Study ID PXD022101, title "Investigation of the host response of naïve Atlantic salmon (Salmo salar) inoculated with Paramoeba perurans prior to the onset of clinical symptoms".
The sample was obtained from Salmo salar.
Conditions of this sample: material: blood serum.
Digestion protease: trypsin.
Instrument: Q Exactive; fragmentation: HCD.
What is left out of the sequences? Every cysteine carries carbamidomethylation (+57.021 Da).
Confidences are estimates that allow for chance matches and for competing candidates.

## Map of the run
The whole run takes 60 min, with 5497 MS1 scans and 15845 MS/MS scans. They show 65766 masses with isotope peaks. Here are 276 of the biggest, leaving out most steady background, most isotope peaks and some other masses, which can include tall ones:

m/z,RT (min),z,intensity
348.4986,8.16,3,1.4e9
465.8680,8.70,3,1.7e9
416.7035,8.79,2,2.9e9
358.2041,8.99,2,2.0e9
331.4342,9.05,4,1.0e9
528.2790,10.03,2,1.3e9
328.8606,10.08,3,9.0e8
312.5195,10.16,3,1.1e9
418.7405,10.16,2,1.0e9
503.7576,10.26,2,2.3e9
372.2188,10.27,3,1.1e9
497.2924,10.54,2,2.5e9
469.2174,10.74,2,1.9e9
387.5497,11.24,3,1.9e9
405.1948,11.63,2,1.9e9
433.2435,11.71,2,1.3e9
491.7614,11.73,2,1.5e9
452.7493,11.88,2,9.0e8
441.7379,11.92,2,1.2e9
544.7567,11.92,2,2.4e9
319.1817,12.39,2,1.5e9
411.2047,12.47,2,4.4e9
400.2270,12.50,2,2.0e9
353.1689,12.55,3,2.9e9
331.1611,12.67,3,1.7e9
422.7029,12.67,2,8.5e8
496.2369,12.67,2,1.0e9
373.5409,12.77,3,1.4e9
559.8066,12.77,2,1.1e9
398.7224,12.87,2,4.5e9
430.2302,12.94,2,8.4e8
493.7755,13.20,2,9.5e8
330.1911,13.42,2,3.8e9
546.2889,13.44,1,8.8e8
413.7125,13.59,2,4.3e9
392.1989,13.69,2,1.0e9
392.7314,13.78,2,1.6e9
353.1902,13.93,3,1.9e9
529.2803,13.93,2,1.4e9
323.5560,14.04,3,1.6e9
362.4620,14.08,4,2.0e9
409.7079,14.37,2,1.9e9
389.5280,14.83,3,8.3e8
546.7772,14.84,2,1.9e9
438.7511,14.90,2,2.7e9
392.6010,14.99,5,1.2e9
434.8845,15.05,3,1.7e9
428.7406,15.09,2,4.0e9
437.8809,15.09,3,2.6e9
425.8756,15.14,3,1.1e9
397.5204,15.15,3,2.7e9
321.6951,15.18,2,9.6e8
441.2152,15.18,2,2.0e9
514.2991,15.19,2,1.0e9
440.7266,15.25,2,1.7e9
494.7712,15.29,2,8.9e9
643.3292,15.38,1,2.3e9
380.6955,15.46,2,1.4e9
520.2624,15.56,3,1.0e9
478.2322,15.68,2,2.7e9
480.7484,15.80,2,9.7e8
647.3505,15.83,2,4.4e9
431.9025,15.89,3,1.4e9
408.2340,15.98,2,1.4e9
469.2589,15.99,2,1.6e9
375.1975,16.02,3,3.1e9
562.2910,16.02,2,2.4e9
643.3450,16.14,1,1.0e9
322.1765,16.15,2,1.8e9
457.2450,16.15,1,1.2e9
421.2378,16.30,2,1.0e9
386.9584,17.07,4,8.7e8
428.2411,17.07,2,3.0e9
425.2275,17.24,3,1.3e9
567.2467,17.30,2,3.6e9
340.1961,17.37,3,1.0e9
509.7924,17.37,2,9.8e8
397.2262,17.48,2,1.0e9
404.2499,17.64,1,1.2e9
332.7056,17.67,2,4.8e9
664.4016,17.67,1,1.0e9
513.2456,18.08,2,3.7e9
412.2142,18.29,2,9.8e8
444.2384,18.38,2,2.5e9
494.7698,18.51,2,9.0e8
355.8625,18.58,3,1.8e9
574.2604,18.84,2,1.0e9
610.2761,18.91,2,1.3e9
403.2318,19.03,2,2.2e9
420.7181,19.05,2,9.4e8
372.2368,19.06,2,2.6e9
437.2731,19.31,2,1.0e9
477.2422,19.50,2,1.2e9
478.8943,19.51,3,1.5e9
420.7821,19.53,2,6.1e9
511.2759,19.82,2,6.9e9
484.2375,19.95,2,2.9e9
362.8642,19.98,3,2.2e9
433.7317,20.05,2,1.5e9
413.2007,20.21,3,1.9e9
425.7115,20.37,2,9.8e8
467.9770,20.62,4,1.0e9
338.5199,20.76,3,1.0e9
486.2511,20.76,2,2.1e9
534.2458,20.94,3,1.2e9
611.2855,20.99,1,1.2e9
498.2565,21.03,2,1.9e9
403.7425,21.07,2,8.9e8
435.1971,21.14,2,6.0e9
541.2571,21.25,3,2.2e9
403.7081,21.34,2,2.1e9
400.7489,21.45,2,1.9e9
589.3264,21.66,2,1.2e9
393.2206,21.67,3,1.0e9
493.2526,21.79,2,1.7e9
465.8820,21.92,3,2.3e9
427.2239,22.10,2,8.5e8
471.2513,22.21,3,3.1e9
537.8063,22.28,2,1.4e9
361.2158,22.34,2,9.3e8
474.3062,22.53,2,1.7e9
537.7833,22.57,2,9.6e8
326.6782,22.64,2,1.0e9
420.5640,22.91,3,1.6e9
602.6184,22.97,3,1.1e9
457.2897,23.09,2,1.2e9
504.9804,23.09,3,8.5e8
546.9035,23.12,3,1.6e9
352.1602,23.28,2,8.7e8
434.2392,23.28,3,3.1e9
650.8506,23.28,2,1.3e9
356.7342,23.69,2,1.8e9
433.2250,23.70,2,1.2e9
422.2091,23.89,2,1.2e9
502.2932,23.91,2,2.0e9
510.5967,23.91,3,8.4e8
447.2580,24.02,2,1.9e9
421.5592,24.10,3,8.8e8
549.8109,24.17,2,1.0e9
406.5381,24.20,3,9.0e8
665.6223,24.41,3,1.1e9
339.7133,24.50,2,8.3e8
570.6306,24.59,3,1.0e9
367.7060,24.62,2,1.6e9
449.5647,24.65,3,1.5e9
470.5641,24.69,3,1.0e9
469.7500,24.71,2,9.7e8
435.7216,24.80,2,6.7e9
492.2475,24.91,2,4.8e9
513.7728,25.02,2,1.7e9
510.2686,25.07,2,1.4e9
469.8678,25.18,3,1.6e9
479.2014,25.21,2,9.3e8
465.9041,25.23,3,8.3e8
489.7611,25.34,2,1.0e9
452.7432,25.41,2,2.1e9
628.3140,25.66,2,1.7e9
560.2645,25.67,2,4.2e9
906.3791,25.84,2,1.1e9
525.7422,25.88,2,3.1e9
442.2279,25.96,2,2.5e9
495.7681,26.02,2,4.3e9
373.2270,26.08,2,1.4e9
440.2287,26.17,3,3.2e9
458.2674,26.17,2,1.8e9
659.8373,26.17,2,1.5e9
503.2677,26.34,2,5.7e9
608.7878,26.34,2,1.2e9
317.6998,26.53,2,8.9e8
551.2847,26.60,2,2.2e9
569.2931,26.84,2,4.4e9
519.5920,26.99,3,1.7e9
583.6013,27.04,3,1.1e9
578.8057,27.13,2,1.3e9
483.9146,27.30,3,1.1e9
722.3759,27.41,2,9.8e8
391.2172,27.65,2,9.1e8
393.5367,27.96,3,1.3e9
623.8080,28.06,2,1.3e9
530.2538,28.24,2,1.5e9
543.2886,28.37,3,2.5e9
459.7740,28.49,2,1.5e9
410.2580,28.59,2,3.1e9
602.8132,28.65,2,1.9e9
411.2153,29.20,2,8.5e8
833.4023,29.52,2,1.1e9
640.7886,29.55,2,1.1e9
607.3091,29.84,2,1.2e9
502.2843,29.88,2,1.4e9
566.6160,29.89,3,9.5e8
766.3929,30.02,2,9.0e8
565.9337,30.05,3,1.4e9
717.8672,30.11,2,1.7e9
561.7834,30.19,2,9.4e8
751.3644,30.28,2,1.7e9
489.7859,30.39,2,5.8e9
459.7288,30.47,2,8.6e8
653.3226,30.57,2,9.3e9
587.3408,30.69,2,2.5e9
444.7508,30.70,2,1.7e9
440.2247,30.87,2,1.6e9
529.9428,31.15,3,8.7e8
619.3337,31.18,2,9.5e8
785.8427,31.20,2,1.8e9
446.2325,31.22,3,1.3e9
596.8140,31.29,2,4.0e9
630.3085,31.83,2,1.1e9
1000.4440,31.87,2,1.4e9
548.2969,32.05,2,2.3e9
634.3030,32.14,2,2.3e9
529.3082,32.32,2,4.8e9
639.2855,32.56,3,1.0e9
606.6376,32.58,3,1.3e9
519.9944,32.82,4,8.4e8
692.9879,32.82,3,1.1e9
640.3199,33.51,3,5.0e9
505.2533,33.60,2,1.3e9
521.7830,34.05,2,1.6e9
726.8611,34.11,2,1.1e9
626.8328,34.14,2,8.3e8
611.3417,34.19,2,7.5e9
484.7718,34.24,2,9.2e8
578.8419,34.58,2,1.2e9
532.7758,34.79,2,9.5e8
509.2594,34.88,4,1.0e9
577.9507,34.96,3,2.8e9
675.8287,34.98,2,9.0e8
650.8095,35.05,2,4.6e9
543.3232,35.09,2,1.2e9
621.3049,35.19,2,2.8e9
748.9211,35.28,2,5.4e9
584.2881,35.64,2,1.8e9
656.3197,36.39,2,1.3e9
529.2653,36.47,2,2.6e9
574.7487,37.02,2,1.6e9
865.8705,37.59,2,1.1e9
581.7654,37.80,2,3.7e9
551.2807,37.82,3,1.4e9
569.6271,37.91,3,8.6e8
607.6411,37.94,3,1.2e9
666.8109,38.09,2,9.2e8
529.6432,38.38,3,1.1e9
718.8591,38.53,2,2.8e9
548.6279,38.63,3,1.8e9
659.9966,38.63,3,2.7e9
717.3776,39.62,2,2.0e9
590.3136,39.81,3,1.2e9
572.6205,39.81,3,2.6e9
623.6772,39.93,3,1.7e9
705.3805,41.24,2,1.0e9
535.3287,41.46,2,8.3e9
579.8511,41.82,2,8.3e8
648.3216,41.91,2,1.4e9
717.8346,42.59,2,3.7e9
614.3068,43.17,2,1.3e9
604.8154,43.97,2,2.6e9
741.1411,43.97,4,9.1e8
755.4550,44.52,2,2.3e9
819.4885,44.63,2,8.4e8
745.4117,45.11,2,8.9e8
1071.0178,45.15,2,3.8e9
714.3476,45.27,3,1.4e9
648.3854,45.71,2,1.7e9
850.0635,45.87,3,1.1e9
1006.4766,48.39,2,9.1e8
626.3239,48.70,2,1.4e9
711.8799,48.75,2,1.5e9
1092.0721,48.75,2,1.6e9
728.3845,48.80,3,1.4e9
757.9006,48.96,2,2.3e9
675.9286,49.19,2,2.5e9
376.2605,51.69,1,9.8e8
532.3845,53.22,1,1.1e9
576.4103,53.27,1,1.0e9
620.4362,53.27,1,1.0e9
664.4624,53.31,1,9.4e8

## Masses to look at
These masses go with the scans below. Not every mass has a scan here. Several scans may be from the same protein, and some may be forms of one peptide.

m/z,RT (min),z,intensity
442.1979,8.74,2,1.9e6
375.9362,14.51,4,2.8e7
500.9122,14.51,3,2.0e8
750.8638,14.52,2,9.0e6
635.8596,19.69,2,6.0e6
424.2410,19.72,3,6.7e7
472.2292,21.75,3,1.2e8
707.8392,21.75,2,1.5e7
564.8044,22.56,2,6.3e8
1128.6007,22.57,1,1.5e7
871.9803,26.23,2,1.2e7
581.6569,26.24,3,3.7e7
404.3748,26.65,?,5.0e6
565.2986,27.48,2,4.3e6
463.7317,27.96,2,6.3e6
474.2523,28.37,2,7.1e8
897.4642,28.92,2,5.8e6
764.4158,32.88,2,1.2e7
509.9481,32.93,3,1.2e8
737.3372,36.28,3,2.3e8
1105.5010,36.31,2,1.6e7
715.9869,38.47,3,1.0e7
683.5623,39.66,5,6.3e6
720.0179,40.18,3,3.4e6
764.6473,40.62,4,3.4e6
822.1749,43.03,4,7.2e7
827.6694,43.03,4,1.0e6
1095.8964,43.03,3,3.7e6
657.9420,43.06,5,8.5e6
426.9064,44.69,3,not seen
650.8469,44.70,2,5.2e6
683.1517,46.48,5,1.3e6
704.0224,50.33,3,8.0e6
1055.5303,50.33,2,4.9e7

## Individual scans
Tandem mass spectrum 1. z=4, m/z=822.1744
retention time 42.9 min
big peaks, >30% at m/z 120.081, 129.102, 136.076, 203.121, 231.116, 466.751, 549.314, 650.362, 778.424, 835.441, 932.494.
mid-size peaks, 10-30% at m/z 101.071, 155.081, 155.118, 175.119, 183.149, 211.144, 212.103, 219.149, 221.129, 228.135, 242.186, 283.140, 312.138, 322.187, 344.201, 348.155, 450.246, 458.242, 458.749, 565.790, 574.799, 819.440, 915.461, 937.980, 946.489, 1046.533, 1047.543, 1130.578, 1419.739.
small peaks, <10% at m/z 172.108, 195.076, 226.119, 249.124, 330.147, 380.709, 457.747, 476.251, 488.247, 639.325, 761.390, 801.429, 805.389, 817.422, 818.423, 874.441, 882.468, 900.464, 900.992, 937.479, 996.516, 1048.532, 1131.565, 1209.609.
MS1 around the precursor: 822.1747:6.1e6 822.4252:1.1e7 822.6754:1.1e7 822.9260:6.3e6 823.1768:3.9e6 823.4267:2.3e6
Ion assignments: [(101.071, "imm Q"), (120.081, "imm F"), (136.076, "imm Y"), (155.081, "int(PG)"), (175.119, "y1"), (183.149, "int(PI-CO)"), (203.121, "a2"), (211.144, "int(PI)"), (212.103, "int(NP)"), (221.129, "int(TF-CO)"), (228.135, "b4-NH3++"), (231.116, "b2"), (242.186, "int(IK)"), (249.124, "int(TF)"), (283.140, "int(PGQ)"), (312.138, "int(PMT-H2O)"), (322.187, "y2"), (330.147, "int(PMT)"), (344.201, "b3"), (348.155, "int(PYS)"), (380.709, "y6-H2O++"), (450.246, "y3"), (457.747, "y8-H2O++"), (458.242, "y8-NH3++"), (458.749, "b8++"), (466.751, "y8++"), (476.251, "int(KPYS)"), (488.247, "int(PIYN)"), (549.314, "y4"), (565.790, "b10-H2O++"), (574.799, "b10++"), (639.325, "b11-H2O++"), (650.362, "y5"), (761.390, "y6-NH3"), (778.424, "y6"), (801.429, "b7-H2O"), (818.423, "y7-NH3"), (819.440, "b7"), (835.441, "y7"), (915.461, "y8-NH3"), (932.494, "y8"), (937.479, "y16-H2O++"), (937.980, "y16-NH3++"), (946.489, "y16++"), (1046.533, "y9"), (1047.543, "b9"), (1130.578, "b10-H2O"), (1131.565, "b10-NH3"), (1209.609, "y10"), (1419.739, "y12")]
Rank 1: VMIKPYSPMTFVQTDKPIYNPGQTVQFR [very strong, 99%]

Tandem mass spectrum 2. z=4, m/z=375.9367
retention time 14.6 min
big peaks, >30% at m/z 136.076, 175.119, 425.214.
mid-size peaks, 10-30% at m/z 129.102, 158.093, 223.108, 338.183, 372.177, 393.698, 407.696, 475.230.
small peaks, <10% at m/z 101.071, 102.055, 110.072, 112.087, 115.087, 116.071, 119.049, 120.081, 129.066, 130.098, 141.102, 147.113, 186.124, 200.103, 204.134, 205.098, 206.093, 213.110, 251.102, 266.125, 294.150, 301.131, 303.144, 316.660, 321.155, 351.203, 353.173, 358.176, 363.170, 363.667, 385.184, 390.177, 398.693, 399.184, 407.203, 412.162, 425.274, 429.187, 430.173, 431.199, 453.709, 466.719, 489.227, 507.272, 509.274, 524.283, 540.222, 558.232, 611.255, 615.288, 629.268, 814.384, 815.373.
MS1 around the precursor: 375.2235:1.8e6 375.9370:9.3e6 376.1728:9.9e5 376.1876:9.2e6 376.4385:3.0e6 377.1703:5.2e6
Ion assignments: [(101.071, "imm Q"), (102.055, "imm E"), (110.072, "imm H"), (112.087, "imm R-NH3"), (136.076, "imm Y"), (158.093, "y1-NH3"), (175.119, "y1"), (186.124, "b2"), (200.103, "int(QA)"), (213.110, "y3++"), (223.108, "int(SY-CO)"), (251.102, "int(SY)"), (266.125, "int(HQ)"), (301.131, "int(YH)"), (321.155, "y2-NH3"), (338.183, "y2"), (363.170, "b6-H2O++"), (363.667, "b6-NH3++"), (372.177, "b6++"), (398.693, "b7-H2O++"), (399.184, "b7-NH3++"), (407.203, "y3-H2O"), (407.696, "b7++"), (412.162, "int(EYH-H2O)"), (425.214, "y3"), (429.187, "int(YHQ)"), (430.173, "int(EYH)"), (489.227, "b8++"), (524.283, "y4"), (558.232, "int(EYHQ)"), (615.288, "b5"), (814.384, "b7")]
Rank 1: GKEYHQAYVSYR [very strong, 99%]

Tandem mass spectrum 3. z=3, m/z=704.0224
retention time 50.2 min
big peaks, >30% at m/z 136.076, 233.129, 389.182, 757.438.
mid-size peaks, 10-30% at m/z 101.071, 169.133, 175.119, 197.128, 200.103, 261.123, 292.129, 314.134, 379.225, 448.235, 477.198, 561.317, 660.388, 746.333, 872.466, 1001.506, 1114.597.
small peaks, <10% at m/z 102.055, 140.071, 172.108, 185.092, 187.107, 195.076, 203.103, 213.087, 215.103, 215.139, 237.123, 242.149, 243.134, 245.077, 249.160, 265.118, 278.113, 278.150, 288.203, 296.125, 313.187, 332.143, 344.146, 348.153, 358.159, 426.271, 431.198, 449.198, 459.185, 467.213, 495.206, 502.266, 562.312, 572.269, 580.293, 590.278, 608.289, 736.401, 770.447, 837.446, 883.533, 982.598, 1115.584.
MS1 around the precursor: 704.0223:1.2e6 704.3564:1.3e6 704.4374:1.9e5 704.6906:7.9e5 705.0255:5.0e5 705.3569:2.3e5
Ion assignments: [(101.071, "imm Q"), (102.055, "a1"), (136.076, "imm Y"), (169.133, "int(PV-CO)"), (175.119, "y1"), (197.128, "int(PV)"), (203.103, "a2"), (213.087, "b2-H2O"), (215.139, "int(LE-CO)"), (233.129, "int(PY-CO)"), (237.123, "int(TY-CO)"), (242.149, "int(QL)"), (243.134, "int(LE)"), (245.077, "int(ED)"), (261.123, "int(PY)"), (265.118, "int(TY)"), (288.203, "y2"), (292.129, "int(YQ)"), (314.134, "b3-H2O"), (332.143, "b3"), (358.159, "int(LED)"), (379.225, "y6++"), (389.182, "int(PYQ)"), (448.235, "y3"), (467.213, "a4"), (477.198, "b4-H2O"), (495.206, "b4"), (502.266, "int(IPYQ)"), (561.317, "y4"), (590.278, "b5-H2O"), (608.289, "b5"), (660.388, "y5"), (746.333, "int(PYQLED)"), (757.438, "y6"), (872.466, "y7"), (1001.506, "y8"), (1114.597, "y9")]
Rank 1: ETTYIPYQLEDPVLCLR [very strong, 99%]

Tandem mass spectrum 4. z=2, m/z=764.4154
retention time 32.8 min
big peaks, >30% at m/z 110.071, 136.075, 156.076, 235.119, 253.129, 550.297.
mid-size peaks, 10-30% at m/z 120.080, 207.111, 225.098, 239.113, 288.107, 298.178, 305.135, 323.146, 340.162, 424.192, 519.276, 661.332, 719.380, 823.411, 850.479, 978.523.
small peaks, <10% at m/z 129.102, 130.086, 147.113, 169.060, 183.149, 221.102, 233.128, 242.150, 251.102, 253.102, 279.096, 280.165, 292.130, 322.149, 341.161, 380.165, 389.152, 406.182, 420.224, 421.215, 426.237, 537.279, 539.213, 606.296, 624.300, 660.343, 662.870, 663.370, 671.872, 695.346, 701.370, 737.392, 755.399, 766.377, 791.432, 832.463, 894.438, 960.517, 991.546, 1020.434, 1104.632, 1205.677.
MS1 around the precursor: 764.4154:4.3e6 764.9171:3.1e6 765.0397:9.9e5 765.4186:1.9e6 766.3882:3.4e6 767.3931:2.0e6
Ion assignments: [(110.071, "imm H"), (156.076, "y1"), (169.060, "b2-NH3"), (221.102, "int(HT-H2O)"), (235.119, "y2-H2O"), (239.113, "int(HT)"), (242.150, "int(IQ)"), (253.129, "y2"), (280.165, "int(PIS-H2O)"), (298.178, "int(PIS)"), (305.135, "b3-H2O"), (322.149, "y3-H2O"), (323.146, "b3"), (340.162, "y3"), (406.182, "b4-H2O"), (424.192, "b4"), (519.276, "b5-H2O"), (537.279, "b5"), (550.297, "y5"), (606.296, "b6-H2O"), (624.300, "b6"), (660.343, "y6-H2O"), (661.332, "y6-NH3"), (662.870, "y12-H2O++"), (663.370, "y12-NH3++"), (671.872, "y12++"), (719.380, "b7-H2O"), (737.392, "b7"), (755.399, "precursor-H2O++"), (791.432, "y7"), (832.463, "b8-H2O"), (850.479, "b8"), (960.517, "b9-H2O"), (978.523, "b9"), (991.546, "y9"), (1104.632, "y10"), (1205.677, "y11")]
Rank 1: GQHTLSLIQPISPH [very strong, 99%]

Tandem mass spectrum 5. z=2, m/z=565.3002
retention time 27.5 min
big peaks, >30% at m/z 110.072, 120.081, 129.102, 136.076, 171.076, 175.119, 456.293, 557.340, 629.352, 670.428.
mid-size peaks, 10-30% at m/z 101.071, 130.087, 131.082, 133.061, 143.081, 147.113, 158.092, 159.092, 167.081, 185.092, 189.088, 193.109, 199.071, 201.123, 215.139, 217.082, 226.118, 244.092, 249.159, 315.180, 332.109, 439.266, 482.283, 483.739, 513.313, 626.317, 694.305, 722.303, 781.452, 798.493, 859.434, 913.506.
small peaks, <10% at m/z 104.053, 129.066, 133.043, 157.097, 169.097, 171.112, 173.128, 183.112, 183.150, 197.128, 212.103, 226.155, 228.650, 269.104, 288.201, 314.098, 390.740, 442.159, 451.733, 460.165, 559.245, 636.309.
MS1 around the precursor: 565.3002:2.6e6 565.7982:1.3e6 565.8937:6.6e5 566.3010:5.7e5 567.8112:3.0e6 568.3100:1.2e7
Ion assignments: [(101.071, "imm Q"), (158.092, "y1-NH3"), (169.097, "int(PA)"), (175.119, "y1"), (189.088, "a2"), (197.128, "int(LT-H2O)"), (199.071, "b2-H2O"), (215.139, "int(LT)"), (217.082, "b2"), (244.092, "int(DQ)"), (288.201, "y2"), (314.098, "b3-H2O"), (332.109, "b3"), (390.740, "y7-H2O++"), (439.266, "y4-NH3"), (442.159, "b4-H2O"), (456.293, "y4"), (460.165, "b4"), (557.340, "y5"), (670.428, "y6"), (781.452, "y7-NH3"), (798.493, "y7"), (913.506, "y8")]
Rank 1: N[Deamidated]TDQLTPAIR [strong, 90%]

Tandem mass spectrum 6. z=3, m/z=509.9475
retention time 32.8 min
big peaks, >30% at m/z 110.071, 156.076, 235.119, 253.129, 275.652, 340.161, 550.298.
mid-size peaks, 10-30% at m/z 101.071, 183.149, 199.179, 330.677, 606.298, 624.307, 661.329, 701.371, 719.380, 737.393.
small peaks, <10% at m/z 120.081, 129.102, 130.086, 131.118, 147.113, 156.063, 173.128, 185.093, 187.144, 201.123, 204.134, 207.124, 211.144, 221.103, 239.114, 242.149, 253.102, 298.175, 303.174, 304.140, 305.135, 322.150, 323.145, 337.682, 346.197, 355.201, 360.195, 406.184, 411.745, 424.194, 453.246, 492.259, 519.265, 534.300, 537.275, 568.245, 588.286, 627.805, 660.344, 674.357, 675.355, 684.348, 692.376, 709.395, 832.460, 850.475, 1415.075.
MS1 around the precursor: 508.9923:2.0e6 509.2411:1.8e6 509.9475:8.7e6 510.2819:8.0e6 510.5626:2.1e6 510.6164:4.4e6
The same neutral mass as scan 4, at another charge and at about the same time. The peaks in common include that scan's b5, b6, b7, b8, y1, y2, y3 and y5.
Ion assignments: [(101.071, "imm Q"), (110.071, "imm H"), (156.076, "y1"), (173.128, "int(LS-CO)"), (183.149, "int(PI-CO)"), (185.093, "int(SP)"), (201.123, "int(LS)"), (211.144, "int(PI)"), (221.103, "int(HT-H2O)"), (235.119, "y2-H2O"), (239.114, "int(HT)"), (242.149, "int(IQ)"), (253.129, "y2"), (275.652, "y5++"), (298.175, "int(PIS)"), (305.135, "b3-H2O"), (322.150, "y3-H2O"), (323.145, "b3"), (330.677, "y6-H2O++"), (340.161, "y3"), (360.195, "b7-H2O++"), (406.184, "b4-H2O"), (424.194, "b4"), (453.246, "y4"), (519.265, "b5-H2O"), (537.275, "b5"), (550.298, "y5"), (606.298, "b6-H2O"), (624.307, "b6"), (660.344, "y6-H2O"), (661.329, "y6-NH3"), (709.395, "a7"), (719.380, "b7-H2O"), (737.393, "b7"), (832.460, "b8-H2O"), (850.475, "b8")]
Rank 1: GQHTLSLIQPISPH [very strong, 99%]

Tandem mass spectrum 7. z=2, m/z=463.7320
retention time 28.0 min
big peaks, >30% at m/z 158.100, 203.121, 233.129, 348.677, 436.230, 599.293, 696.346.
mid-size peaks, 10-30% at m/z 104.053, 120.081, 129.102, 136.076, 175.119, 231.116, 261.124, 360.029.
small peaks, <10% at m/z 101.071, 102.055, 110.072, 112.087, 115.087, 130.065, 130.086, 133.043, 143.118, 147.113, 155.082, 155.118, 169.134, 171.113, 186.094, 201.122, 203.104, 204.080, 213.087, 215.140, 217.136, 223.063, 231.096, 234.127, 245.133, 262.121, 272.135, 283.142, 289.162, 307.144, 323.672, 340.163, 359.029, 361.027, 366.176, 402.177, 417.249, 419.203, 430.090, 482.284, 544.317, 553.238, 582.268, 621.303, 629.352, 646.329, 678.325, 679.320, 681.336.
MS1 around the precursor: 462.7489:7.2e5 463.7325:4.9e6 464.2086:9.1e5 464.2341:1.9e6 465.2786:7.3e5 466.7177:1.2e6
Ion assignments: [(104.053, "imm M"), (112.087, "imm R-NH3"), (120.081, "imm F"), (136.076, "imm Y"), (175.119, "y1"), (203.121, "a2"), (231.116, "b2"), (233.129, "int(PY-CO)"), (261.124, "int(PY)"), (262.121, "int(FN)"), (272.135, "y2-NH3"), (289.162, "y2"), (340.163, "y5-NH3++"), (348.677, "y5++"), (419.203, "y3-NH3"), (436.230, "y3"), (582.268, "y4-NH3"), (599.293, "y4"), (679.320, "y5-NH3"), (696.346, "y5")]
Rank 1: MVPYFNR [very strong, 99%]

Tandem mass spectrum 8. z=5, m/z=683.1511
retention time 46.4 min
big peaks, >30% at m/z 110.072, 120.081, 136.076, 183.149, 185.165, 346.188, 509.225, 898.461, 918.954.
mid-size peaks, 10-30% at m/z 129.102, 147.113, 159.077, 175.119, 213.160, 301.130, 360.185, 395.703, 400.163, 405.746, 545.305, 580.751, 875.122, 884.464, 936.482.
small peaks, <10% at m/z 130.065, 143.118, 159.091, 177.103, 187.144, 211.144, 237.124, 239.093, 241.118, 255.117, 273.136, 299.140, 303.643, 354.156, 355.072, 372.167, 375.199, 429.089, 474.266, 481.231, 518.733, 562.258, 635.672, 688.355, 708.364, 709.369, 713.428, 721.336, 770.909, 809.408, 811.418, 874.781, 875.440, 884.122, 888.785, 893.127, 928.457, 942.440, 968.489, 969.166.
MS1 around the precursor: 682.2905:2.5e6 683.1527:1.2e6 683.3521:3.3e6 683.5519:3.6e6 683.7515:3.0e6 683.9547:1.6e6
Ion assignments: none
Rank 1: no reliable match

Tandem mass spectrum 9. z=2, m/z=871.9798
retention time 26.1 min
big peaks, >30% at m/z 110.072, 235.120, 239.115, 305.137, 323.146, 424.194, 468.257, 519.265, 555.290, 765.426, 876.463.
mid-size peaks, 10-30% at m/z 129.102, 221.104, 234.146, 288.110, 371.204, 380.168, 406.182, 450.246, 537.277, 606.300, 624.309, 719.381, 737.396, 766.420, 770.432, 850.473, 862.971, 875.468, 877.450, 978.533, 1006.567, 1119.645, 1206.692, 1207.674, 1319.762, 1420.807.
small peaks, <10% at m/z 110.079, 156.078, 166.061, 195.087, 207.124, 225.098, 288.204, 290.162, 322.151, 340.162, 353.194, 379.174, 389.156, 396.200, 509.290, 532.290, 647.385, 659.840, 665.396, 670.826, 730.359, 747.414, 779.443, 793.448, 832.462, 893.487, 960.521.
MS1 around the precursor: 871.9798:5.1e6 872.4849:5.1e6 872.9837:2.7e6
Relative to scan 6, the neutral mass is about 215.12 Da heavier. Shared peaks include scan 6's b3, b4, b5, b6, b7 and b8. Shifted by that mass: scan 6's y1 to 371.204 (y3 here), y2 to 468.257 (y4 here), y3 to 555.290 (y5 here), y5 to 765.426 (y7 here).
Ion assignments: [(110.072, "imm H"), (129.102, "y1-H2O"), (207.124, "int(PH-CO)"), (221.104, "int(HT-H2O)"), (225.098, "int(HS)"), (234.146, "y2"), (235.120, "int(PH)"), (239.115, "int(HT)"), (305.137, "b3-H2O"), (322.151, "int(SPH)"), (323.146, "b3"), (353.194, "y3-H2O"), (371.204, "y3"), (396.200, "a4"), (406.182, "b4-H2O"), (424.194, "b4"), (450.246, "y4-H2O"), (468.257, "y4"), (519.265, "b5-H2O"), (532.290, "int(PISPH)"), (537.277, "b5"), (555.290, "y5"), (606.300, "b6-H2O"), (624.309, "b6"), (719.381, "b7-H2O"), (737.396, "b7"), (747.414, "y7-H2O"), (765.426, "y7"), (770.432, "y14-H2O++"), (779.443, "y14++"), (832.462, "b8-H2O"), (850.473, "b8"), (862.971, "precursor-H2O++"), (875.468, "y8-H2O"), (876.463, "y8-NH3"), (893.487, "y8"), (960.521, "b9-H2O"), (978.533, "b9"), (1006.567, "y9"), (1119.645, "y10"), (1206.692, "y11"), (1319.762, "y12"), (1420.807, "y13")]
Rank 1: GQHTLSLIQPISPHSK [very strong, 99%]

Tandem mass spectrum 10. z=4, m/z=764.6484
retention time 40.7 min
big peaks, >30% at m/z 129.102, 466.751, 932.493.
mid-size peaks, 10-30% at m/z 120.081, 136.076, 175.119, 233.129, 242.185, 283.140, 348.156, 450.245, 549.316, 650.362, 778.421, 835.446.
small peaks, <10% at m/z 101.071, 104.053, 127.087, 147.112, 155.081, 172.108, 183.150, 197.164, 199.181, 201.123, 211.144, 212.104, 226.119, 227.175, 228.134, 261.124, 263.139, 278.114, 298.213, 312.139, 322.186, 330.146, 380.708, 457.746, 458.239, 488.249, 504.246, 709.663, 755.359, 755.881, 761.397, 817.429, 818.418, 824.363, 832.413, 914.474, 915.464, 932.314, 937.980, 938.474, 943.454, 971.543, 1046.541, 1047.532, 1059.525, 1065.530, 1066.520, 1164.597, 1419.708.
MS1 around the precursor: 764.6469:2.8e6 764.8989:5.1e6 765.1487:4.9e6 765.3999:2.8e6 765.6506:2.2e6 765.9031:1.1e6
Relative to scan 1, this peptide measures about 230.10 Da lighter. The peaks in common include that scan's y3, y4, y5, y6, y7, y8, y8++ and y9. Moved by the same mass: scan 1's b9 to 817.429 (b7 here).
Ion assignments: [(101.071, "imm Q"), (104.053, "imm M"), (120.081, "imm F"), (127.087, "int(PG-CO)"), (136.076, "imm Y"), (155.081, "int(PG)"), (175.119, "y1"), (183.150, "int(PI-CO)"), (201.123, "int(TV)"), (211.144, "int(PI)"), (212.104, "int(NP)"), (228.134, "int(VQ)"), (233.129, "int(PY-CO)"), (242.185, "b2"), (261.124, "int(PY)"), (278.114, "int(YN)"), (283.140, "int(PGQ)"), (312.139, "int(PMT-H2O)"), (322.186, "y2"), (330.146, "int(PMT)"), (348.156, "int(PYS)"), (380.708, "y6-H2O++"), (450.245, "y3"), (457.746, "y8-H2O++"), (458.239, "y8-NH3++"), (466.751, "y8++"), (488.249, "int(PIYN)"), (549.316, "y4"), (650.362, "y5"), (761.397, "y6-NH3"), (778.421, "y6"), (817.429, "b7"), (818.418, "y7-NH3"), (835.446, "y7"), (914.474, "y8-H2O"), (915.464, "y8-NH3"), (932.493, "y8"), (937.980, "y16-NH3++"), (938.474, "y16-NH3++ isotope"), (1046.541, "y9"), (1047.532, "b9-H2O"), (1065.530, "b9"), (1164.597, "b10")]
Rank 1: IKPYSPMTFVQTDKPIYNPGQTVQFR [very strong, 98%]

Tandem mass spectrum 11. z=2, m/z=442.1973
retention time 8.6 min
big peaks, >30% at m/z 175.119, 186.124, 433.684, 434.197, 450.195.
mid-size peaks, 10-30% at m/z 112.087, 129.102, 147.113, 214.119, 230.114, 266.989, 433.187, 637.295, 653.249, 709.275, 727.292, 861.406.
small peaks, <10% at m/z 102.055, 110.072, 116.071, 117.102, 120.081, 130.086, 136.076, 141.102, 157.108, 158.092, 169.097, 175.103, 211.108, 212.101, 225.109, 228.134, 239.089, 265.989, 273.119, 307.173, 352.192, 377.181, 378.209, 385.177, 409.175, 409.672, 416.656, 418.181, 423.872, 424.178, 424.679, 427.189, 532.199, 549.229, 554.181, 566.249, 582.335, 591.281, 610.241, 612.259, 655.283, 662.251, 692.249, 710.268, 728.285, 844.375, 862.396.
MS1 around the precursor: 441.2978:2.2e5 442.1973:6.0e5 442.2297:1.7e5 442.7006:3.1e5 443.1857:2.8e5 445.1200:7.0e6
Ion assignments: [(112.087, "imm R-NH3"), (157.108, "y1-H2O"), (158.092, "y1-NH3"), (175.119, "y1"), (186.124, "a2"), (214.119, "b2"), (273.119, "y2-NH3"), (377.181, "y3"), (385.177, "y7++"), (433.187, "precursor-H2O++"), (433.684, "precursor-NH3++"), (434.197, "y4"), (450.195, "b4"), (554.181, "y5-NH3"), (653.249, "y6-NH3"), (692.249, "b7-NH3"), (709.275, "b7")]
Rank 1: NVVDGSDR, carrying a sodium ion in place of a proton (+21.982 Da) at an undetermined site [strong, 90%]

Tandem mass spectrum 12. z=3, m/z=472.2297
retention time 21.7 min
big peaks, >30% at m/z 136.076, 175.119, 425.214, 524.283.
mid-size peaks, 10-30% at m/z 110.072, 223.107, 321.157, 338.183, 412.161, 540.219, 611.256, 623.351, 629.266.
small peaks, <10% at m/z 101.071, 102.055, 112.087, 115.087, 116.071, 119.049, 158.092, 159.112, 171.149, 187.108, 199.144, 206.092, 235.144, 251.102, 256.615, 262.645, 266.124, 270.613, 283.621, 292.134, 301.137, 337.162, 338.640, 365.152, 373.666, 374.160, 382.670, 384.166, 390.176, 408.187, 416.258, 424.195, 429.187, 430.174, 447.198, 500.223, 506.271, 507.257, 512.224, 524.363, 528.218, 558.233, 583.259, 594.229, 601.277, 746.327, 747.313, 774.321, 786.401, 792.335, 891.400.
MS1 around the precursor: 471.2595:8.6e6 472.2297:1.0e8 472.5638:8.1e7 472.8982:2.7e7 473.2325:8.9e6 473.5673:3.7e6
Ion assignments: [(101.071, "imm Q"), (102.055, "a1"), (110.072, "imm H"), (112.087, "imm R-NH3"), (136.076, "imm Y"), (158.092, "y1-NH3"), (159.112, "int(VS-CO)"), (171.149, "int(VV-CO)"), (175.119, "y1"), (187.108, "int(VS)"), (199.144, "int(VV)"), (223.107, "int(SY-CO)"), (251.102, "int(SY)"), (262.645, "y4++"), (266.124, "int(HQ)"), (270.613, "b4-H2O++"), (321.157, "y2-NH3"), (337.162, "int(HQA)"), (338.183, "y2"), (408.187, "y3-NH3"), (412.161, "b3-H2O"), (425.214, "y3"), (429.187, "int(YHQ)"), (430.174, "b3"), (500.223, "int(YHQA)"), (506.271, "y4-H2O"), (507.257, "y4-NH3"), (524.283, "y4"), (540.219, "b4-H2O"), (558.233, "b4"), (601.277, "a5"), (611.256, "b5-H2O"), (623.351, "y5"), (629.266, "b5"), (774.321, "b6-H2O"), (792.335, "b6"), (891.400, "b7")]
Rank 1: EYHQAYVVSYR [very strong, 99%]

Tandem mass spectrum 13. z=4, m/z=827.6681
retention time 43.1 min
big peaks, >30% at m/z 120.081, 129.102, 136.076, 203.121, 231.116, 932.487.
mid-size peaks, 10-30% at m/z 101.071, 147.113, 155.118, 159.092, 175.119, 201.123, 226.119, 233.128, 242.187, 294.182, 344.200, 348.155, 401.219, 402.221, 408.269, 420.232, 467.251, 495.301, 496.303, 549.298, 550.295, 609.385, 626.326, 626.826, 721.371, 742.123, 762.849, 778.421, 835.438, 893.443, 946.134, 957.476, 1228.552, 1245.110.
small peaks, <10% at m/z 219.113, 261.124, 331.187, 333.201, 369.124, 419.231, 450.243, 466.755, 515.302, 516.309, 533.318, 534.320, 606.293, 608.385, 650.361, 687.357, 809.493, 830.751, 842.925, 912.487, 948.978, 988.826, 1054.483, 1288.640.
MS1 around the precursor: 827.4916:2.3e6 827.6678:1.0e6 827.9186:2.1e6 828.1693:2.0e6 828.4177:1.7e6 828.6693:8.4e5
Against scan 1, this peptide measures about 21.97 Da heavier. The peaks in common include scan 1's b3, y1, y3, y5, y6, y7, y8 and y8++. Shifted by that mass, divided by the ion's charge: that scan's y16++ to 957.476.
Ion assignments: [(101.071, "imm Q"), (120.081, "imm F"), (136.076, "imm Y"), (175.119, "y1"), (203.121, "a2"), (231.116, "b2"), (344.200, "b3"), (348.155, "int(PYS)"), (401.219, "b7-H2O++"), (450.243, "y3"), (466.755, "y8++"), (650.361, "y5"), (778.421, "y6"), (835.438, "y7"), (842.925, "y14++"), (893.443, "y15++"), (932.487, "y8"), (946.134, "y24+++"), (948.978, "y16-NH3++"), (957.476, "y16++"), (988.826, "y25+++"), (1245.110, "y21++"), (1288.640, "y22++")]
Rank 1: VMIKPYSPMTFVQTDKPIYNPGQTVQFR + a sodium ion in place of a proton (+21.982 Da) (site open) [strong, 90%]

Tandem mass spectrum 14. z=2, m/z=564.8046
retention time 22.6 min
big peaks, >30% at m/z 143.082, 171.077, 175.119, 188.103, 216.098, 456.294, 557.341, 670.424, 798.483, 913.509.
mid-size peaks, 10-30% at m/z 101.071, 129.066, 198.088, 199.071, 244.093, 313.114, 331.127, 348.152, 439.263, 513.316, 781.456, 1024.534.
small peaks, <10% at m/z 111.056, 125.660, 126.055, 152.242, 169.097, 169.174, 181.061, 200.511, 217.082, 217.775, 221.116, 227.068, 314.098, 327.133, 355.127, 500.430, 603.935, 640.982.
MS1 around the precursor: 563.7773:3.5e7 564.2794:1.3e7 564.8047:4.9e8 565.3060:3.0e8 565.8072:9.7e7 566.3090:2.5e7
Relative to scan 5, this peptide measures about 0.99 Da lighter. The peaks in common include scan 5's y1, y4, y5, y6, y7 and y8. Shifted by that mass: that scan's b3 to 331.127.
Ion assignments: [(101.071, "imm Q"), (169.097, "int(PA)"), (175.119, "y1"), (188.103, "a2"), (198.088, "b2-H2O"), (199.071, "b2-NH3"), (216.098, "b2"), (217.082, "int(TD)"), (244.093, "int(DQ)"), (313.114, "b3-H2O"), (314.098, "b3-NH3"), (331.127, "b3"), (439.263, "y4-NH3"), (456.294, "y4"), (557.341, "y5"), (670.424, "y6"), (781.456, "y7-NH3"), (798.483, "y7"), (913.509, "y8")]
Rank 1: NTDQLTPAIR [very strong, 99%]

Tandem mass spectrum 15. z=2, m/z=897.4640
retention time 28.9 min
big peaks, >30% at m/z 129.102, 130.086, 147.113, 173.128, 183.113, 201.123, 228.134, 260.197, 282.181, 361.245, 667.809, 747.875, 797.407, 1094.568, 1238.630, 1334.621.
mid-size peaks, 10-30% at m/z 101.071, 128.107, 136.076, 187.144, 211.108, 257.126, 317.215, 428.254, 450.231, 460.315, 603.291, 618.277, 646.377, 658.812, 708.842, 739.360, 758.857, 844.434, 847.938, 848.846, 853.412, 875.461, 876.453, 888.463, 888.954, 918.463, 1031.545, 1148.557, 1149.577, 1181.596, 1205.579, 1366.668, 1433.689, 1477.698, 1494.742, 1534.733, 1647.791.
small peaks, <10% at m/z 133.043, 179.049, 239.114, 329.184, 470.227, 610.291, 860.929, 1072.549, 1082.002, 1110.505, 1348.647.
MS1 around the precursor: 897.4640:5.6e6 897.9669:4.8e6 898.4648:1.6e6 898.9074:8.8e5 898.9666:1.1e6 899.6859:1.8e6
Ion assignments: none
Rank 1: none found

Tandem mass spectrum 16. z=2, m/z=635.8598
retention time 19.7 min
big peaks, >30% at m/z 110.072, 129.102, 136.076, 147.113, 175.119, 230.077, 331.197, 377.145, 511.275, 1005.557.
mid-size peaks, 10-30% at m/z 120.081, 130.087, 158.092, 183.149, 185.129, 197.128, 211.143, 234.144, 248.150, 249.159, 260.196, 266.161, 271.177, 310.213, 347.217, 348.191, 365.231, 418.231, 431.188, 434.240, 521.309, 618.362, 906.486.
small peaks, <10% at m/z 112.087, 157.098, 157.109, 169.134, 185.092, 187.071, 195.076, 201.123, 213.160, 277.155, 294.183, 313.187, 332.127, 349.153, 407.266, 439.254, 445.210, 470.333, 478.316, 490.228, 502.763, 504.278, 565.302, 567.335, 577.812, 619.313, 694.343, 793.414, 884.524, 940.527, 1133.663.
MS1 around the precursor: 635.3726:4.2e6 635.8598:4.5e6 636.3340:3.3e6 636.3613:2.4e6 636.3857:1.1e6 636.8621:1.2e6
Ion assignments: [(110.072, "imm H"), (120.081, "imm F"), (129.102, "y1-H2O"), (130.087, "y1-NH3"), (147.113, "y1"), (234.144, "y2"), (248.150, "b2-H2O"), (266.161, "b2"), (313.187, "y3-H2O"), (331.197, "y3"), (347.217, "b3-H2O"), (365.231, "b3"), (418.231, "y4"), (478.316, "b4"), (565.302, "y5"), (567.335, "y10++"), (694.343, "y6"), (793.414, "y7"), (906.486, "y8"), (940.527, "b8"), (1005.557, "y9"), (1133.663, "y10")]
Rank 1: HKVLVEFSPSK [very strong, 99%]

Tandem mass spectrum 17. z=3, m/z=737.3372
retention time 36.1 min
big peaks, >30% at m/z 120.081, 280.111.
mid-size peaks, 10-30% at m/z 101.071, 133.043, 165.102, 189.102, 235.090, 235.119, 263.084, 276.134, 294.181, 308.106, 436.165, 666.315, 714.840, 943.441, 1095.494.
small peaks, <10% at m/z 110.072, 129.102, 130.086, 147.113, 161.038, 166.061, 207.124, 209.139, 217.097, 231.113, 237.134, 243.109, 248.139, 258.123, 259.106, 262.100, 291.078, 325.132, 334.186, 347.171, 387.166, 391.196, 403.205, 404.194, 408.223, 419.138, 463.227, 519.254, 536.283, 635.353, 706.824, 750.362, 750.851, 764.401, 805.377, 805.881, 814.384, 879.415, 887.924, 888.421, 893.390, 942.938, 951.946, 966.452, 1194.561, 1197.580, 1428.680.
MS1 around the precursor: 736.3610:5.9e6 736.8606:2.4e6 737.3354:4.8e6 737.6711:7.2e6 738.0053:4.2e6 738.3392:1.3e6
Ion assignments: [(101.071, "imm Q"), (110.072, "imm H"), (120.081, "imm F"), (129.102, "y1-H2O"), (130.086, "y1-NH3"), (133.043, "a1"), (147.113, "y1"), (207.124, "int(PH-CO)"), (209.139, "int(HV-CO)"), (235.119, "int(PH)"), (237.134, "int(HV)"), (243.109, "int(QN)"), (248.139, "int(FQ-CO)"), (276.134, "int(FQ)"), (280.111, "a2"), (294.181, "y2"), (308.106, "b2"), (334.186, "int(PHV)"), (347.171, "int(FQA)"), (391.196, "y3-NH3"), (404.194, "int(QFQ)"), (408.223, "y3"), (419.138, "b3-NH3"), (436.165, "b3"), (463.227, "int(PHVE)"), (519.254, "y4-NH3"), (536.283, "y4"), (635.353, "y5"), (666.315, "y11++"), (714.840, "y12++"), (750.362, "y13++"), (764.401, "y6"), (805.377, "y14-H2O++"), (805.881, "y14-NH3++"), (814.384, "y14++"), (879.415, "y7"), (887.924, "y15++"), (888.421, "y15++ isotope"), (893.390, "b15-NH3++"), (942.938, "y16-H2O++"), (943.441, "y16-NH3++"), (951.946, "y16++"), (966.452, "y8"), (1095.494, "y9"), (1194.561, "y10"), (1428.680, "y12")]
Rank 1: CFQFQAPHVESDEVQNFK [very strong, 99%]

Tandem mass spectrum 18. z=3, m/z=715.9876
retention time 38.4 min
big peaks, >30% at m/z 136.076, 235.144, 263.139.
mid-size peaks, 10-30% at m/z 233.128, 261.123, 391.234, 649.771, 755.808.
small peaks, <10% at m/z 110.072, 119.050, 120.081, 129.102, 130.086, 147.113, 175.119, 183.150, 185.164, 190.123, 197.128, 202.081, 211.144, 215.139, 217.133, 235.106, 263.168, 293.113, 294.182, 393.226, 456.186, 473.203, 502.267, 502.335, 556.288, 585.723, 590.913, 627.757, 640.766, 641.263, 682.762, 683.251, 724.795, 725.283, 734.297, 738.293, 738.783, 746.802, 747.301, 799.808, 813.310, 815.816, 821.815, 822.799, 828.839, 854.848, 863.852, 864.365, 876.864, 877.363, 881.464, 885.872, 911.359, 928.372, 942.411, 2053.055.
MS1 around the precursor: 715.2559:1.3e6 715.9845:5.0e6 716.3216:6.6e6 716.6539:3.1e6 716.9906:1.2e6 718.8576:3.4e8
Ion assignments: [(120.081, "imm F"), (129.102, "y1-H2O"), (130.086, "y1-NH3"), (136.076, "imm Y"), (147.113, "y1"), (183.150, "int(IP-CO)"), (211.144, "int(IP)"), (233.128, "int(PY-CO)"), (235.144, "a2"), (261.123, "int(PY)"), (263.139, "b2"), (294.182, "y2"), (391.234, "y3"), (456.186, "y7-NH3++"), (473.203, "int(PYPD)"), (590.913, "y15+++"), (640.766, "y11-H2O++"), (641.263, "y11-NH3++"), (649.771, "y11++"), (746.802, "y13-H2O++"), (747.301, "y13-NH3++"), (755.808, "y13++"), (876.864, "y15-H2O++"), (877.363, "y15-NH3++"), (885.872, "y15++"), (911.359, "y7-NH3"), (942.411, "y16++")]
Rank 1: YVIPYPDGPTDQQNEPFK, carrying a calcium ion in place of two protons (+37.947 Da) at an undetermined site [weak, 40%]; another sequence or form [weak, 60%]

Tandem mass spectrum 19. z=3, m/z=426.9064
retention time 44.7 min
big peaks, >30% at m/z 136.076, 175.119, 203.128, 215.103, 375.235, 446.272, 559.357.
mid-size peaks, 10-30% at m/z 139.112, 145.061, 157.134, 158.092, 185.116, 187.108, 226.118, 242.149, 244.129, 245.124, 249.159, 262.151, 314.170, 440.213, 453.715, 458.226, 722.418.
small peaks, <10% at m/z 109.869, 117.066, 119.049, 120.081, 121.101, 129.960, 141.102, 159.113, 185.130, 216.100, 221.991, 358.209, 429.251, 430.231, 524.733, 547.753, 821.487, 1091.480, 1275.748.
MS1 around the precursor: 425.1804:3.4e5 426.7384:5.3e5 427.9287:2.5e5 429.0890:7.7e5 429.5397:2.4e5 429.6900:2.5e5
Ion assignments: [(117.066, "a2"), (136.076, "imm Y"), (145.061, "b2"), (157.134, "int(LA-CO)"), (158.092, "y1-NH3"), (159.113, "int(SV-CO)"), (175.119, "y1"), (185.130, "int(LA)"), (187.108, "int(SV)"), (215.103, "int(VD)"), (226.118, "b3-H2O"), (244.129, "b3"), (245.124, "y2-NH3"), (262.151, "y2"), (314.170, "int(VDV)"), (358.209, "y3-NH3"), (375.235, "y3"), (430.231, "a5"), (440.213, "b5-H2O"), (446.272, "y4"), (458.226, "b5"), (559.357, "y5"), (722.418, "y6"), (821.487, "y7")]
Rank 1: GSVDVVYLALSR [very strong, 99%]

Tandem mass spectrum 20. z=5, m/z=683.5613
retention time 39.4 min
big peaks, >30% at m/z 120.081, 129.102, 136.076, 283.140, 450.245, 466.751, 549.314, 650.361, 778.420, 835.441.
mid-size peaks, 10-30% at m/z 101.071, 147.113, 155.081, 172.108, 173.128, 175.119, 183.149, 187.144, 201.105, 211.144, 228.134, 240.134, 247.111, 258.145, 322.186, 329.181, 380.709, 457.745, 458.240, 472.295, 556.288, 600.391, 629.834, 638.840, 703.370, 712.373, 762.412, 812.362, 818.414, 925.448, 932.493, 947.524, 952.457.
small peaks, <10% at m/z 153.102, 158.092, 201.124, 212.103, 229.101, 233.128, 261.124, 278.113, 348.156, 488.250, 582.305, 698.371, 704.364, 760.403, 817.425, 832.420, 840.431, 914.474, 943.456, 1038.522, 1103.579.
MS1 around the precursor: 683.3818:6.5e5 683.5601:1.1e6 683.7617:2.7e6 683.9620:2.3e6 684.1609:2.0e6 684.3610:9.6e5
Relative to scan 1, this peptide measures about 128.10 Da heavier. Recurring here: scan 1's y2, y3, y4, y5, y6, y7, y8 and y8++. Moved by the same mass, divided by the ion's charge: scan 1's b3 to 472.295 (b4 here), b10++ to 638.840 (b11++ here).
Ion assignments: [(101.071, "imm Q"), (120.081, "imm F"), (136.076, "imm Y"), (155.081, "int(PG)"), (158.092, "y1-NH3"), (173.128, "int(TV-CO)"), (175.119, "y1"), (201.105, "int(PM-CO)"), (201.124, "int(TV)"), (211.144, "b2-NH3"), (212.103, "int(NP)"), (228.134, "int(VQ)"), (229.101, "int(PM)"), (233.128, "int(PY-CO)"), (261.124, "int(PY)"), (278.113, "int(YN)"), (283.140, "int(PGQ)"), (322.186, "y2"), (329.181, "int(VQT)"), (348.156, "int(PYS)"), (380.709, "y6-H2O++"), (450.245, "y3"), (457.745, "y8-H2O++"), (458.240, "y8-NH3++"), (466.751, "y8++"), (472.295, "b4"), (488.250, "int(PIYN)"), (549.314, "y4"), (600.391, "b5"), (629.834, "b11-H2O++"), (638.840, "b11++"), (650.361, "y5"), (703.370, "b12-H2O++"), (712.373, "b12++"), (760.403, "y6-H2O"), (778.420, "y6"), (817.425, "y7-H2O"), (818.414, "y7-NH3"), (835.441, "y7"), (932.493, "y8")]
Rank 1: KVMIKPYSPMTFVQTDKPIYNPGQTVQFR [strong, 90%]

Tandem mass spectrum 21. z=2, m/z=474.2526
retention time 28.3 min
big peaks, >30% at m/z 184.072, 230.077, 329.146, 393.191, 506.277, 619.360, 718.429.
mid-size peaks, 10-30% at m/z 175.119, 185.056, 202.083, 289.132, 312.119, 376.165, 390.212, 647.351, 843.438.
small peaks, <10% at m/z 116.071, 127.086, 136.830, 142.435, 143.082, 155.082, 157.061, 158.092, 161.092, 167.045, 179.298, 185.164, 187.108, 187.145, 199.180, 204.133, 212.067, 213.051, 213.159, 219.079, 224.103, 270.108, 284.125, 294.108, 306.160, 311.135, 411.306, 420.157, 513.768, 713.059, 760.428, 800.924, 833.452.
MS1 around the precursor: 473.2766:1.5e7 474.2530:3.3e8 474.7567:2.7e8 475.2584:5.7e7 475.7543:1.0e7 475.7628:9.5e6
Ion assignments: [(158.092, "y1-NH3"), (175.119, "y1"), (185.164, "int(VL-CO)"), (202.083, "a2"), (212.067, "b2-H2O"), (213.051, "b2-NH3"), (213.159, "int(VL)"), (219.079, "int(SM)"), (230.077, "b2"), (289.132, "y2-NH3"), (306.160, "y2"), (311.135, "b3-H2O"), (312.119, "b3-NH3"), (329.146, "b3"), (376.165, "y3-NH3"), (393.191, "y3"), (506.277, "y4"), (619.360, "y5"), (718.429, "y6"), (833.452, "y7")]
Rank 1: NDVLISMR [very strong, 99%]

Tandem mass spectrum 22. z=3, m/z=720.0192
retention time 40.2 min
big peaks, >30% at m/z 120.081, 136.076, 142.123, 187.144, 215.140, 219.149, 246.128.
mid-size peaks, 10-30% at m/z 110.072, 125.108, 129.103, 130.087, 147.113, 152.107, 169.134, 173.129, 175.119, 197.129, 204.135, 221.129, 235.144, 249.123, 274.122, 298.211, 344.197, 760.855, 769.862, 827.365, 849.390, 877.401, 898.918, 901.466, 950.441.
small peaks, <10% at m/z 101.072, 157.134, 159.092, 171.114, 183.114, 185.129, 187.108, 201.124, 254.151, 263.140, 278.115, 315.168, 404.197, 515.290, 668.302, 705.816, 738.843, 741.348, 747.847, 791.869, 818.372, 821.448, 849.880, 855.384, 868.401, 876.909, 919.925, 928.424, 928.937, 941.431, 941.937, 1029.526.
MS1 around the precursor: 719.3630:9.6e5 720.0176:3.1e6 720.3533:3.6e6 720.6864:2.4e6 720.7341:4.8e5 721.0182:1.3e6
Ion assignments: [(110.072, "imm H"), (120.081, "imm F"), (129.103, "y1-H2O"), (130.087, "y1-NH3"), (136.076, "imm Y"), (147.113, "y1"), (173.129, "int(SI-CO)"), (187.108, "y2-NH3"), (187.144, "a2"), (197.129, "b2-H2O"), (201.124, "int(SI)"), (204.135, "y2"), (215.140, "b2"), (221.129, "int(TF-CO)"), (249.123, "int(TF)"), (315.168, "y3-H2O"), (344.197, "b3-H2O"), (741.348, "y13++"), (747.847, "b13-H2O++"), (791.869, "y14++"), (849.390, "y15++"), (898.918, "y16++")]
Rank 1: LTFVDTPTIYEHGSIIEGK + a potassium ion in place of a proton (+37.956 Da) (site open) [weak, 40%]; another sequence or form [weak, 60%]

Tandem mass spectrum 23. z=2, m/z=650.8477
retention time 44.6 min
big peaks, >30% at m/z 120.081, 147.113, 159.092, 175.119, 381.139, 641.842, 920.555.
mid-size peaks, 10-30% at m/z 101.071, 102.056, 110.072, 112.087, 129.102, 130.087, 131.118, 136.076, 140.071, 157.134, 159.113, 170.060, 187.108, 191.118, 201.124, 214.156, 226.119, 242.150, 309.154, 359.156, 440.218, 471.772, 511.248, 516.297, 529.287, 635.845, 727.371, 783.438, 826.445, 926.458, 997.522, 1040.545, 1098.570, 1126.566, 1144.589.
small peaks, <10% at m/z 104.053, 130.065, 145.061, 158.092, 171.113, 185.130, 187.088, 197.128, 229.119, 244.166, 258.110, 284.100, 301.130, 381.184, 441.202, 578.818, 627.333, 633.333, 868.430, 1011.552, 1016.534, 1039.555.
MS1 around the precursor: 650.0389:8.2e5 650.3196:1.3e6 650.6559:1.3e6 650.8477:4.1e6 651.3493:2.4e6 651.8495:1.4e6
Ion assignments: [(112.087, "imm R-NH3"), (136.076, "imm Y"), (145.061, "b2"), (158.092, "y1-NH3"), (175.119, "y1"), (226.119, "b3-H2O"), (381.139, "b4"), (529.287, "y9++"), (578.818, "y10++"), (641.842, "precursor-H2O++"), (920.555, "y8"), (926.458, "b9"), (1011.552, "a10"), (1039.555, "b10"), (1040.545, "y9-NH3"), (1126.566, "b11")]
Rank 1: GSVDVVYLALSR + a sodium ion in place of a proton (+21.982 Da) (site open) [strong, 90%]

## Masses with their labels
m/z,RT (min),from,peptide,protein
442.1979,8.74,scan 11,NVVDGSDR + a sodium ion in place of a proton (+21.982 Da) (site open),Alpha-2-macroglobulin isoform X2 (A0ABM3FAW6)
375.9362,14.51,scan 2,GKEYHQAYVSYR,Alpha-2-macroglobulin isoform X2 (A0ABM3FAW6)
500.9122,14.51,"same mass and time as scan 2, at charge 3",GKEYHQAYVSYR,Alpha-2-macroglobulin isoform X2 (A0ABM3FAW6)
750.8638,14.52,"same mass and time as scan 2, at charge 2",GKEYHQAYVSYR,Alpha-2-macroglobulin isoform X2 (A0ABM3FAW6)
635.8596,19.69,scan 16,HKVLVEFSPSK,Alpha-2-macroglobulin isoform X2 (A0ABM3FAW6)
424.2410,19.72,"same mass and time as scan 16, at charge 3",HKVLVEFSPSK,Alpha-2-macroglobulin isoform X2 (A0ABM3FAW6)
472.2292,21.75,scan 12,EYHQAYVVSYR,a variant or close relative of Alpha-2-macroglobulin isoform X2 (A0ABM3FAW6)
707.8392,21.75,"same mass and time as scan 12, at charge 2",EYHQAYVVSYR,a variant or close relative of Alpha-2-macroglobulin isoform X2 (A0ABM3FAW6)
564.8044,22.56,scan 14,NTDQLTPAIR,Alpha-2-macroglobulin isoform X2 (A0ABM3FAW6)
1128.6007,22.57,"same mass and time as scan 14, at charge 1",NTDQLTPAIR,Alpha-2-macroglobulin isoform X2 (A0ABM3FAW6)
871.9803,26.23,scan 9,GQHTLSLIQPISPHSK,Alpha-2-macroglobulin isoform X2 (A0ABM3FAW6)
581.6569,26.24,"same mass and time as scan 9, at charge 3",GQHTLSLIQPISPHSK,Alpha-2-macroglobulin isoform X2 (A0ABM3FAW6)
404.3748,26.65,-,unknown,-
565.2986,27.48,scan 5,N[Deamidated]TDQLTPAIR,Alpha-2-macroglobulin isoform X2 (A0ABM3FAW6)
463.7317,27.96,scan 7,MVPYFNR,Alpha-2-macroglobulin isoform X2 (A0ABM3FAW6)
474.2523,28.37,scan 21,NDVLISMR,Alpha-2-macroglobulin isoform X2 (A0ABM3FAW6)
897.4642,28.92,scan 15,unknown,-
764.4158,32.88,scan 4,GQHTLSLIQPISPH,Alpha-2-macroglobulin isoform X2 (A0ABM3FAW6)
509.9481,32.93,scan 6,GQHTLSLIQPISPH,Alpha-2-macroglobulin isoform X2 (A0ABM3FAW6)
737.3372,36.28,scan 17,CFQFQAPHVESDEVQNFK,Alpha-2-macroglobulin isoform X2 (A0ABM3FAW6)
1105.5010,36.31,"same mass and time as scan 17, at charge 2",CFQFQAPHVESDEVQNFK,Alpha-2-macroglobulin isoform X2 (A0ABM3FAW6)
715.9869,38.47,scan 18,YVIPYPDGPTDQQNEPFK with a calcium ion in place of two protons (+37.947 Da) (unlocalised) (only a guess),"Alpha-2-macroglobulin isoform X2 (A0ABM3FAW6), if the peptide is right"
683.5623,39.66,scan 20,KVMIKPYSPMTFVQTDKPIYNPGQTVQFR,Alpha-2-macroglobulin isoform X2 (A0ABM3FAW6)
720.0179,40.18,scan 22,LTFVDTPTIYEHGSIIEGK + a potassium ion in place of a proton (+37.956 Da) (site open) (only a guess),"Alpha-2-macroglobulin isoform X2 (A0ABM3FAW6), if the peptide is right"
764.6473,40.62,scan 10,IKPYSPMTFVQTDKPIYNPGQTVQFR,Alpha-2-macroglobulin isoform X2 (A0ABM3FAW6)
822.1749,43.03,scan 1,VMIKPYSPMTFVQTDKPIYNPGQTVQFR,Alpha-2-macroglobulin isoform X2 (A0ABM3FAW6)
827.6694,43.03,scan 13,VMIKPYSPMTFVQTDKPIYNPGQTVQFR with a sodium ion in place of a proton (+21.982 Da); the site is not settled,Alpha-2-macroglobulin isoform X2 (A0ABM3FAW6)
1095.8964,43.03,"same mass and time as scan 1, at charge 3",VMIKPYSPMTFVQTDKPIYNPGQTVQFR,Alpha-2-macroglobulin isoform X2 (A0ABM3FAW6)
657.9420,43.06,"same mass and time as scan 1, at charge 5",VMIKPYSPMTFVQTDKPIYNPGQTVQFR,Alpha-2-macroglobulin isoform X2 (A0ABM3FAW6)
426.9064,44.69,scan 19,GSVDVVYLALSR,Alpha-2-macroglobulin isoform X2 (A0ABM3FAW6)
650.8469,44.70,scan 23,GSVDVVYLALSR with a sodium ion in place of a proton (+21.982 Da); the site is not settled,Alpha-2-macroglobulin isoform X2 (A0ABM3FAW6)
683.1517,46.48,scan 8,unknown,-
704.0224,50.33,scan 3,ETTYIPYQLEDPVLCLR,Alpha-2-macroglobulin isoform X2 (A0ABM3FAW6)
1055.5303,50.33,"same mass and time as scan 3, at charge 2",ETTYIPYQLEDPVLCLR,Alpha-2-macroglobulin isoform X2 (A0ABM3FAW6)

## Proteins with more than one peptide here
- Scans 1, 2, 3, 4, 5, 6, 7, 9, 10, 11, 12, 13, 14, 16, 17, 19, 20, 21 and 23: 15 peptides of Alpha-2-macroglobulin isoform X2 (LOC106612536, A0ABM3FAW6) or of its close relatives. Scans 18 and 22 may belong here too.